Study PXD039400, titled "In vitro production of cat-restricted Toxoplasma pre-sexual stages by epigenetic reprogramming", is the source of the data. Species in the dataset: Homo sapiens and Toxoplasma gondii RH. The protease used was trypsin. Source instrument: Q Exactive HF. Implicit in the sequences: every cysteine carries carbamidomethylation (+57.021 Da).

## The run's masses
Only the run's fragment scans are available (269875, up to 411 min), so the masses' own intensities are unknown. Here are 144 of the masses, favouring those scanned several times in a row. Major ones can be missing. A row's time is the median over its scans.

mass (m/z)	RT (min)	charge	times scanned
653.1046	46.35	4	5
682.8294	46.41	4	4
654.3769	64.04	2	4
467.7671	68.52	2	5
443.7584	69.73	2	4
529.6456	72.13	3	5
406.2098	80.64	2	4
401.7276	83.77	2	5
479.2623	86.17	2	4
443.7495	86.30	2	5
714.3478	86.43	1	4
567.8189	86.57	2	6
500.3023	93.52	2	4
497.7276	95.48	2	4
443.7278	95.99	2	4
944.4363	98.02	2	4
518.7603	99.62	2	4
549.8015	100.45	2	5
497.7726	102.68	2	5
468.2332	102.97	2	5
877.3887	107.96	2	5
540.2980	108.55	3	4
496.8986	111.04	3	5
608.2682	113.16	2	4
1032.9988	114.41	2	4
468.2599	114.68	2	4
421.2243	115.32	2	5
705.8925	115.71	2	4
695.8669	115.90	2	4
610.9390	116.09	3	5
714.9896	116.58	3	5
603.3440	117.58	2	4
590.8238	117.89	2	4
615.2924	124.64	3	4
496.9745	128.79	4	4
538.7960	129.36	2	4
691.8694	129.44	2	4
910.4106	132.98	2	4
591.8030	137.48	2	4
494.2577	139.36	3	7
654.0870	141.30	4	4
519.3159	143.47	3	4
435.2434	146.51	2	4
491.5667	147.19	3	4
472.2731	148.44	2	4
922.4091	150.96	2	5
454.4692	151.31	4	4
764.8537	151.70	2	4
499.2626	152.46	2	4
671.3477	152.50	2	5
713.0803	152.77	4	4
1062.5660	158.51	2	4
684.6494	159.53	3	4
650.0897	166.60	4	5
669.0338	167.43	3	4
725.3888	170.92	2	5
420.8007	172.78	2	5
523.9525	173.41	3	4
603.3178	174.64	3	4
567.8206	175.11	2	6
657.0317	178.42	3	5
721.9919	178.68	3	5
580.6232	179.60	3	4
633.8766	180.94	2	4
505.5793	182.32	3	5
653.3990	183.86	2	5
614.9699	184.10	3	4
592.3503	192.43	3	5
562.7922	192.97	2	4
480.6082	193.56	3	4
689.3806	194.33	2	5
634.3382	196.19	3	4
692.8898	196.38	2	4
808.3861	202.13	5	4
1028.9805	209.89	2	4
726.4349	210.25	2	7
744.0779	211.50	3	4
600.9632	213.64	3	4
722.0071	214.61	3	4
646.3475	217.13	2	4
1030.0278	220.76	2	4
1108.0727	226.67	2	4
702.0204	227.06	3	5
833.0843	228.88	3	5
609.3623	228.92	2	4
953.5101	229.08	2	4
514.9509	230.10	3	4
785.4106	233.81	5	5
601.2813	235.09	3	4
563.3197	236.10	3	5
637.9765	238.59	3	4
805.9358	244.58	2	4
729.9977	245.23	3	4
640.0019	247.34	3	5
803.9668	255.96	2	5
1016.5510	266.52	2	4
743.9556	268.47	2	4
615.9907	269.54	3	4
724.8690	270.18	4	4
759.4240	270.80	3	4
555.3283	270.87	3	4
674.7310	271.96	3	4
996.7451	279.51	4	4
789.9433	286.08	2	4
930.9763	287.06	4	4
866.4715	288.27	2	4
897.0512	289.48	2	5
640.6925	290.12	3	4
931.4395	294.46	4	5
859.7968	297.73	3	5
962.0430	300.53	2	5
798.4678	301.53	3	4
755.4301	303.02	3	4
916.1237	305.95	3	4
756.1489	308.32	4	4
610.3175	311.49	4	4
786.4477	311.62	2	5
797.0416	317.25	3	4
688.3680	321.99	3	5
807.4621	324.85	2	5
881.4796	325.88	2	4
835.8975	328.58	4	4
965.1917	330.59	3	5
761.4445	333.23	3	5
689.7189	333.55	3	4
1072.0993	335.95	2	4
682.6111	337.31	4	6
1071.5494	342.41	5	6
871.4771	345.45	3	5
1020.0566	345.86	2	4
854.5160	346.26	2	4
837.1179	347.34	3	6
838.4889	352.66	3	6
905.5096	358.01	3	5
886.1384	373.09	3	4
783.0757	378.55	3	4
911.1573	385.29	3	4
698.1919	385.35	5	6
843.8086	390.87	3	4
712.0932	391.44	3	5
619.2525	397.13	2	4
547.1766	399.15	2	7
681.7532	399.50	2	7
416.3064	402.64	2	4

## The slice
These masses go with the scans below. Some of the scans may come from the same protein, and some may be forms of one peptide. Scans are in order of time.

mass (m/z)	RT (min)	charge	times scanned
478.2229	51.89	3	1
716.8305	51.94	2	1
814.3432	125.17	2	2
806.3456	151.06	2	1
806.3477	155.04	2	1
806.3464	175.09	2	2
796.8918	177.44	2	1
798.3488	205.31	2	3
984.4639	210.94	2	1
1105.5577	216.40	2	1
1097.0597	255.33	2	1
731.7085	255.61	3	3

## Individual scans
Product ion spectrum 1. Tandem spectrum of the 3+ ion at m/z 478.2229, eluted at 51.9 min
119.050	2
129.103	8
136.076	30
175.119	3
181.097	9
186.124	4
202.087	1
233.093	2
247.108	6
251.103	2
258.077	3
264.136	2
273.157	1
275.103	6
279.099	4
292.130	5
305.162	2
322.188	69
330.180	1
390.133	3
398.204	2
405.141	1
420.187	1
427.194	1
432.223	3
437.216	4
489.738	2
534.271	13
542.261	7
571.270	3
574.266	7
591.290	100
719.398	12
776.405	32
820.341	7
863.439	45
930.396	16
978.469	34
Identified fragments:
- y5, 591.29
- y2, 322.19
- y8, 863.44
- y9, 978.47
- y7, 776.41
- imm Y, 136.08
- y4, 534.27
- y5-17, 574.27
- b2-17, 275.10
- b2, 292.13
- int(GK), 186.12
- y3, 437.22
- int(YD), 279.10
- y10^2, 571.27
- y8^2, 432.22
- y1, 175.12
- int(YD-28), 251.10
- y9^2, 489.74
- int(KGPD), 398.20
- y2-17, 305.16
- a2, 264.14
- int(SGKG), 330.18
- int(SGK), 273.16
- y3-17, 420.19
- a3, 427.19
Best candidate: YQYDSGKGPDFR, probability 99%
From: Putative thioredoxin (TGRH88_021220, A0A7J6KHC8, Toxoplasma gondii)

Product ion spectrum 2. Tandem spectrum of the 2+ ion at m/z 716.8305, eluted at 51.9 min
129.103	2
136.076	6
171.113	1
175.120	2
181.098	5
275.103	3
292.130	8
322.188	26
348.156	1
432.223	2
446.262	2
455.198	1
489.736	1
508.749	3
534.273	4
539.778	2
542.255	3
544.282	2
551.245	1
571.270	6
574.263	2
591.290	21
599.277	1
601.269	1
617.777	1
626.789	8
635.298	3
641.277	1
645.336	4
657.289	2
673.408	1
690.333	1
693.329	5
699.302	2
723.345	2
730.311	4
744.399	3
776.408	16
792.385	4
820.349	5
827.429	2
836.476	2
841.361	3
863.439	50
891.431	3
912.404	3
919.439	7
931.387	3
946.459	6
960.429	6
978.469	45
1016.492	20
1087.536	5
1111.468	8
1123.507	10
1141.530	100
The same neutral mass as scan 1, at another charge and at about the same time. Shared peaks include that scan's y4, y5, y7, y8, y8^2, y9, y9^2 and y10^2.
Identified fragments:
- y10, 1141.53
- y8, 863.44
- y9, 978.47
- y2, 322.19
- y5, 591.29
- y7, 776.41
- b2, 292.13
- b10, 1111.47
- y11-17^2, 626.79
- imm Y, 136.08
- y10^2, 571.27
- y4, 534.27
- b2-17, 275.10
- y11^2, 635.30
- y1, 175.12
- y8^2, 432.22
- y5-17, 574.26
- b3, 455.20
- y9^2, 489.74
Best candidate: YQYDSGKGPDFR, probability 99%
From: Putative thioredoxin (TGRH88_021220, A0A7J6KHC8, Toxoplasma gondii)
Looks chimeric with: MPTGDVEGQNAGQAVCSPTTK, charge 3, m/z 716.66; its peaks: y4 446.26, b6 601.27, y6 693.33, b7 730.31

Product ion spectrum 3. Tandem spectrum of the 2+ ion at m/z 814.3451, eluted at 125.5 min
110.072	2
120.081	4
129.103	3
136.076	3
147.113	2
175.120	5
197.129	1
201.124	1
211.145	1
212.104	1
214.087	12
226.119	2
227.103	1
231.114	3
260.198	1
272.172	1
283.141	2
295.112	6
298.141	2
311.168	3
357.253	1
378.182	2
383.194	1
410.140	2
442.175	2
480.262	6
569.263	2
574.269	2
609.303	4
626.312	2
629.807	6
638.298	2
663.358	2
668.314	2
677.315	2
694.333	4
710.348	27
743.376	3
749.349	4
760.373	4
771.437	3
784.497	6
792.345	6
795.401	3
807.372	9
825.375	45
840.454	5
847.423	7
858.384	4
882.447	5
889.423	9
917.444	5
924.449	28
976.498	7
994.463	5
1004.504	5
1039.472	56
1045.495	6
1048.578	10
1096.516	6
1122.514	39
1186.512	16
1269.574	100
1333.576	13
Identified fragments:
- y11-64, 1269.57
- y9, 1039.47
- y7, 825.38
- y10-64, 1122.51
- y8, 924.45
- y6, 710.35
- y10, 1186.51
- y11, 1333.58
- y7-18, 807.37
- y4, 480.26
- b2, 295.11
- y1, 175.12
- imm F, 120.08
- y5, 609.30
- b2-64, 231.11
- int(FM[+15.9949]D), 410.14
- b3-64, 378.18
Best candidate: FM[+15.9949]FM[+15.9949]DVDTETGFR, probability 99%
From: Putative thioredoxin (TGRH88_021220, A0A7J6KHC8, Toxoplasma gondii)

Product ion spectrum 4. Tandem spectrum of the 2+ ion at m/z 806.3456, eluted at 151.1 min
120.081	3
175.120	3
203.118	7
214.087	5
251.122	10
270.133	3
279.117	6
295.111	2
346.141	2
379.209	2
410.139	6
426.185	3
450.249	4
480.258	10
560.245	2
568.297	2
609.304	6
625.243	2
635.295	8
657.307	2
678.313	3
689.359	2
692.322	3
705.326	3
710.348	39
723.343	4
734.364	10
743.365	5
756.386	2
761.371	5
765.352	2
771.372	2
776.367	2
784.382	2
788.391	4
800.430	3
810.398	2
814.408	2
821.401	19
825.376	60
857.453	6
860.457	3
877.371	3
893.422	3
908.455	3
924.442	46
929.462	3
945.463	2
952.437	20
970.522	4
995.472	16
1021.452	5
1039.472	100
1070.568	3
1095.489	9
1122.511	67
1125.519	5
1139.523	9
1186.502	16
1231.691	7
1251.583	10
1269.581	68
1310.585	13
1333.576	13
Against scan 3, this peptide measures about 16.00 Da lighter. Shared peaks include scan 3's y4, y5, y6, y7, y8, y9, y10 and y11. Shifted by that mass: that scan's b2 to 279.12.
Identified fragments:
- y9, 1039.47
- y11-64, 1269.58
- y10-64, 1122.51
- y7, 825.38
- y8, 924.44
- y6, 710.35
- y10, 1186.50
- y11, 1333.58
- y4, 480.26
- a2, 251.12
- int(FM[+15.9949]D), 410.14
- y5, 609.30
- b2, 279.12
- y9-18, 1021.45
- y1, 175.12
- imm F, 120.08
- b3, 426.19
- y3, 379.21
- int(FM[+15.9949]), 295.11
Best candidate: FMFM[+15.9949]DVDTETGFR, probability 99%
From: Putative thioredoxin (TGRH88_021220, A0A7J6KHC8, Toxoplasma gondii)

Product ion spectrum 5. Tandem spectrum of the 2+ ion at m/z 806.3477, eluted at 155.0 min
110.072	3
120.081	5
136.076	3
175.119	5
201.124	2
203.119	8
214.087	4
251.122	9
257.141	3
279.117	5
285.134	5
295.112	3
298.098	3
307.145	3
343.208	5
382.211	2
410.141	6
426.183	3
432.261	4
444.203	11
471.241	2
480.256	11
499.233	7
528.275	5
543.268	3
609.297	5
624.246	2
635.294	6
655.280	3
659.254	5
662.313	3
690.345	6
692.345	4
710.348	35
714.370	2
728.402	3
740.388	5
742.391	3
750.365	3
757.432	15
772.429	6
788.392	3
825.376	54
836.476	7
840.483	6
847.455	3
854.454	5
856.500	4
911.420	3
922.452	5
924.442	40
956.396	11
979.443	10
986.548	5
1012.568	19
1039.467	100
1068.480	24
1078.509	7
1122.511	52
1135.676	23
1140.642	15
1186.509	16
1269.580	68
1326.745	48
The same precursor as scan 4, but 4 min later. Shared peaks include scan 4's y1, y4, y5, y6, y7, y8, y9 and y10.
Identified fragments:
- y9, 1039.47
- y11-64, 1269.58
- y7, 825.38
- y10-64, 1122.51
- y8, 924.44
- y6, 710.35
- y10, 1186.51
- y4, 480.26
- a2, 251.12
- int(FM[+15.9949]D), 410.14
- b2, 279.12
- y5, 609.30
- imm F, 120.08
- y1, 175.12
- y6-18, 692.35
- b3, 426.18
- b5-64, 624.25
Best candidate: FMFM[+15.9949]DVDTETGFR, probability 99%
From: Putative thioredoxin (TGRH88_021220, A0A7J6KHC8, Toxoplasma gondii)

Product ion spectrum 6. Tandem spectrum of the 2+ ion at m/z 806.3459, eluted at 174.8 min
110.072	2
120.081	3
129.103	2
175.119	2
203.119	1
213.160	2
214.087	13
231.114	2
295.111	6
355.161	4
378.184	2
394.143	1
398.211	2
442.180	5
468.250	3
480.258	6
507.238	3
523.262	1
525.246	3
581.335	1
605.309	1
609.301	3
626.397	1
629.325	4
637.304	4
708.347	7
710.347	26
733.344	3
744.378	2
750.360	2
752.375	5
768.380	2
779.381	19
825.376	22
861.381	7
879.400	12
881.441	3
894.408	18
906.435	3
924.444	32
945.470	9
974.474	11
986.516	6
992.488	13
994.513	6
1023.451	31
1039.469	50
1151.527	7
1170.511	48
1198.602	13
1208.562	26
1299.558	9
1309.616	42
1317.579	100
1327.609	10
Same precursor as scan 4, but 24 min later. A modification may sit on another residue here, which would move the fragments between the two sites. Shared peaks include that scan's y1, y4, y5, y6, y7, y8 and y9.
Identified fragments:
- y11, 1317.58
- y9, 1039.47
- y10, 1170.51
- y8, 924.44
- y6, 710.35
- y7, 825.38
- y11-18, 1299.56
- b2, 295.11
- y4, 480.26
- b3, 442.18
- y5, 609.30
- y8-18, 906.44
- imm F, 120.08
- b3-64, 378.18
- y1, 175.12
- b2-64, 231.11
- int(FMD), 394.14
Best candidate: FM[+15.9949]FMDVDTETGFR, probability 99%
From: Putative thioredoxin (TGRH88_021220, A0A7J6KHC8, Toxoplasma gondii)

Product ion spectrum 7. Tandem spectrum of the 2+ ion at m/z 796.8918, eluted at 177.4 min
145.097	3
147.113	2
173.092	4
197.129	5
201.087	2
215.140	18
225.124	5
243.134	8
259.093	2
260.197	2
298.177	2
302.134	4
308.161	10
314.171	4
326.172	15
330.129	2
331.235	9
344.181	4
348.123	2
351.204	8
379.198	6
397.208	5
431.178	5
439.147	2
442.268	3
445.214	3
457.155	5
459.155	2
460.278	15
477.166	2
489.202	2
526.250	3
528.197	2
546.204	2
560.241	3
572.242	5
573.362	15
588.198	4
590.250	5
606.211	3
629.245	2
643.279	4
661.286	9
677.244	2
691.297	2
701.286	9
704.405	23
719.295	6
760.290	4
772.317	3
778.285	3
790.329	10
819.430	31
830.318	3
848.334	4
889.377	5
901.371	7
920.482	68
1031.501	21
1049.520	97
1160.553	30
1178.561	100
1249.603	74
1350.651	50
Identified fragments:
- y10, 1178.56
- y9, 1049.52
- y11, 1249.60
- y8, 920.48
- y12, 1350.65
- y7, 819.43
- y10-18, 1160.55
- y6, 704.41
- y9-18, 1031.50
- a2, 215.14
- b3-18, 326.17
- y5, 573.36
- y4, 460.28
- y3, 331.24
- b2, 243.13
- int(TAEE), 431.18
- b4-18, 397.21
- b8, 889.38
- b2-18, 225.12
- int(TA), 173.09
- int(LEA), 314.17
- int(TAE), 302.13
- b3, 344.18
- b5-18, 526.25
- y4-18, 442.27
- int(MLEA), 445.21
- int(TA-28), 145.10
- int(DMLE), 489.20
- int(AE), 201.09
- int(EE), 259.09
- int(ETDM), 477.17
- y2, 260.20
- int(TDM), 348.12
- y1, 147.11
- int(AEE), 330.13
Best candidate: ELTAEETDMLEALK, probability 99%
From: Putative thioredoxin (TGRH88_021220, A0A7J6KHC8, Toxoplasma gondii)

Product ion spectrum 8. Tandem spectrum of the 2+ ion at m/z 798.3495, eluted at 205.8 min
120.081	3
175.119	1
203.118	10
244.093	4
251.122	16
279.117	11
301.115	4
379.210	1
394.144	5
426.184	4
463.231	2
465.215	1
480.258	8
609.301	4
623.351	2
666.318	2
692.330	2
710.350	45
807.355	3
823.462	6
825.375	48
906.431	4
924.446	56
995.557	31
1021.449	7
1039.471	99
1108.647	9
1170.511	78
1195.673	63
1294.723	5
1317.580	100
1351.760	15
Against scan 4, this peptide measures about 15.99 Da lighter. The peaks in common include scan 4's y1, y3, y4, y5, y6, y7, y8 and y9. Moved by the same mass: that scan's y10 to 1170.51, y11 to 1317.58.
Identified fragments:
- y11, 1317.58
- y9, 1039.47
- y10, 1170.51
- y8, 924.45
- y7, 825.38
- y6, 710.35
- a2, 251.12
- b2, 279.12
- y4, 480.26
- int(FMD), 394.14
- y5, 609.30
- b3, 426.18
- y8-18, 906.43
- imm F, 120.08
- y4-17, 463.23
- y3, 379.21
- y1, 175.12
Best candidate: FMFMDVDTETGFR, probability 99%
From: Putative thioredoxin (TGRH88_021220, A0A7J6KHC8, Toxoplasma gondii)

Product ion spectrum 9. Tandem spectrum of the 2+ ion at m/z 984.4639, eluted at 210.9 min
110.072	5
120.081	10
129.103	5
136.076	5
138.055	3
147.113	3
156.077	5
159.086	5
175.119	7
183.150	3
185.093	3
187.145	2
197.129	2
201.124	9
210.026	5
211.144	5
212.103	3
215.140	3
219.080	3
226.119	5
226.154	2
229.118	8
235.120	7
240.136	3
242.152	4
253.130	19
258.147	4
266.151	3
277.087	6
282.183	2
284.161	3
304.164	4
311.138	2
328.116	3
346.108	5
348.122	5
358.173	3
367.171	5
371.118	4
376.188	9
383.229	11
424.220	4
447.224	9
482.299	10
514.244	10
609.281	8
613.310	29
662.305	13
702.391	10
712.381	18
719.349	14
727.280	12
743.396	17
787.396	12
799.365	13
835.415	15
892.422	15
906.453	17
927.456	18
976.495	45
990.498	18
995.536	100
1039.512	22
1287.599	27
Identified fragments:
- y9, 995.54
- y5, 613.31
- y2, 253.13
- y6, 712.38
- int(PSVV), 383.23
- int(PSVVV), 482.30
- y4, 514.24
- imm F, 120.08
- b3, 376.19
- b4, 447.22
- a2, 201.12
- b2, 229.12
- y2-18, 235.12
- y3, 367.17
- y1, 156.08
- int(AM[+15.9949]E), 348.12
- imm H, 110.07
- imm Y, 136.08
- int(PSV), 284.16
- b3-18, 358.17
- int(PSV-18), 266.15
Best candidate: DLFAM[+15.9949]ESYPSVVVFNPH, probability 99%
From: Putative thioredoxin (TGRH88_021220, A0A7J6KHC8, Toxoplasma gondii)

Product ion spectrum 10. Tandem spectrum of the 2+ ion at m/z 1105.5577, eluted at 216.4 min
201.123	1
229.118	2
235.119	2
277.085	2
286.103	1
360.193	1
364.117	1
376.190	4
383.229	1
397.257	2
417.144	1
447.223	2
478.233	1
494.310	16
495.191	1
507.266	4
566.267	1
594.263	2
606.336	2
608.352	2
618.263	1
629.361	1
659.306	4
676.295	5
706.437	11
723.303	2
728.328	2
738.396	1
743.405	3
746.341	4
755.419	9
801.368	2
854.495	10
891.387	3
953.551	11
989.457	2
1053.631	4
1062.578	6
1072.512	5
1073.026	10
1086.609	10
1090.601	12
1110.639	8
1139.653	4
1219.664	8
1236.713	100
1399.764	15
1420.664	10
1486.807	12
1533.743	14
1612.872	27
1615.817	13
Identified fragments:
- y11, 1236.71
- y4, 494.31
- y12, 1399.76
- y13, 1486.81
- y8, 953.55
- y7, 854.50
- y6, 755.42
- y11-17, 1219.66
- b7-64, 746.34
- y10, 1139.65
- b3, 376.19
- b6-64, 659.31
- y3, 397.26
- b4, 447.22
- b6, 723.30
- y5, 608.35
- b5, 594.26
- int(M[+15.9949]E), 277.09
- b2, 229.12
- int(PH), 235.12
- a5, 566.27
- y6-17, 738.40
- int(PSVV), 383.23
- int(FAM[+15.9949]E), 495.19
- a2, 201.12
- int(M[+15.9949]ES), 364.12
Best candidate: DLFAM[+15.9949]ESYPSVVVFNPHLK selected as M+1, probability 99%
From: Putative thioredoxin (TGRH88_021220, A0A7J6KHC8, Toxoplasma gondii)

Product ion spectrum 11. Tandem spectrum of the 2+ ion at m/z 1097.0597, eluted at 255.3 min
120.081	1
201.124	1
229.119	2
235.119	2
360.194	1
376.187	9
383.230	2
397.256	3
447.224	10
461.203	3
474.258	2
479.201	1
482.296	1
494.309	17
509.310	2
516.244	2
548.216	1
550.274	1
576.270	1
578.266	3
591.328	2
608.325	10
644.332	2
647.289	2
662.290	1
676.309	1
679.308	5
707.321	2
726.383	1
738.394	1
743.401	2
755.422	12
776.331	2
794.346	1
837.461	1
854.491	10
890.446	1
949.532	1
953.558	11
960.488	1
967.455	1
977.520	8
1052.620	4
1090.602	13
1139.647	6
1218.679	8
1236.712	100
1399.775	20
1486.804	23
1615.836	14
Against scan 9, this peptide measures about 225.19 Da heavier. Recurring here: that scan's b2, b3 and b4.
Identified fragments:
- y11, 1236.71
- y13, 1486.80
- y12, 1399.78
- y4, 494.31
- y14, 1615.84
- y6, 755.42
- y8, 953.56
- y7, 854.49
- b4, 447.22
- b3, 376.19
- y9, 1052.62
- y3, 397.26
- b5, 578.27
- y5-17, 591.33
- b2, 229.12
- b7-18, 776.33
- int(PSVV), 383.23
- int(PH), 235.12
- b17^2, 967.46
- a2, 201.12
- b7, 794.35
- y7-17, 837.46
- int(PSVVV), 482.30
- y6-17, 738.39
- imm F, 120.08
- a5, 550.27
Best candidate: DLFAMESYPSVVVFNPHLK, probability 99%
From: Putative thioredoxin (TGRH88_021220, A0A7J6KHC8, Toxoplasma gondii)

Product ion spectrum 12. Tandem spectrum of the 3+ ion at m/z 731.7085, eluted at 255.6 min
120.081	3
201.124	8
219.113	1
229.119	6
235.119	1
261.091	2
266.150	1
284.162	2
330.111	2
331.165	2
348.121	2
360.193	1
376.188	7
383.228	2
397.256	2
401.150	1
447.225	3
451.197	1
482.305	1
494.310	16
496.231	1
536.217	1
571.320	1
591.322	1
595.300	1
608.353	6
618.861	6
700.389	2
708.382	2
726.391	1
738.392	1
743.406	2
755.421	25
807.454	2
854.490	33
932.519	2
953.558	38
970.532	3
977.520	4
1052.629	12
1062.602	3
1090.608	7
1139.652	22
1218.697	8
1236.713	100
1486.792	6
The same neutral mass as scan 11, at another charge and at about the same time. Recurring here: scan 11's b4, y3, y4, y6, y7, y8, y9 and y11.
Identified fragments:
- y11, 1236.71
- y8, 953.56
- y7, 854.49
- y6, 755.42
- y10, 1139.65
- y4, 494.31
- y9, 1052.63
- a2, 201.12
- y11-18, 1218.70
- b3, 376.19
- b2, 229.12
- y5, 608.35
- y11^2, 618.86
- b4, 447.23
- imm F, 120.08
- y3, 397.26
- int(ME), 261.09
- int(PSVV), 383.23
- int(MES-18), 330.11
- int(MES), 348.12
- int(PSV), 284.16
- y12^2, 700.39
- int(PH), 235.12
- int(PSV-18), 266.15
- y6-17, 738.39
- int(FA), 219.11
- y5-17, 591.32
- int(FNPH), 496.23
Best candidate: DLFAMESYPSVVVFNPHLK, probability 99%
From: Putative thioredoxin (TGRH88_021220, A0A7J6KHC8, Toxoplasma gondii)

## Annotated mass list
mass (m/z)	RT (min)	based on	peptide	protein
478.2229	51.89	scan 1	YQYDSGKGPDFR	Putative thioredoxin (A0A7J6KHC8)
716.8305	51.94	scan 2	YQYDSGKGPDFR	Putative thioredoxin (A0A7J6KHC8)
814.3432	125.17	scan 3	FM[+15.9949]FM[+15.9949]DVDTETGFR	Putative thioredoxin (A0A7J6KHC8)
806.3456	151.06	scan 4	FMFM[+15.9949]DVDTETGFR	Putative thioredoxin (A0A7J6KHC8)
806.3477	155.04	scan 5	FMFM[+15.9949]DVDTETGFR	Putative thioredoxin (A0A7J6KHC8)
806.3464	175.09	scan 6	FM[+15.9949]FMDVDTETGFR	Putative thioredoxin (A0A7J6KHC8)
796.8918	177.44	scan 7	ELTAEETDMLEALK	Putative thioredoxin (A0A7J6KHC8)
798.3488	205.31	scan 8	FMFMDVDTETGFR	Putative thioredoxin (A0A7J6KHC8)
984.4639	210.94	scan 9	DLFAM[+15.9949]ESYPSVVVFNPH	Putative thioredoxin (A0A7J6KHC8)
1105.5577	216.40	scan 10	DLFAM[+15.9949]ESYPSVVVFNPHLK selected as M+1	Putative thioredoxin (A0A7J6KHC8)
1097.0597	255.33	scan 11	DLFAMESYPSVVVFNPHLK	Putative thioredoxin (A0A7J6KHC8)
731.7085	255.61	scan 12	DLFAMESYPSVVVFNPHLK	Putative thioredoxin (A0A7J6KHC8)

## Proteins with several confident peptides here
- Scans 1, 2, 3, 4, 5, 6, 7, 8, 9, 10, 11 and 12: 5 peptides of Putative thioredoxin (TGRH88_021220, A0A7J6KHC8, Toxoplasma gondii). These scans cover residues 437-494 of its 555 residues.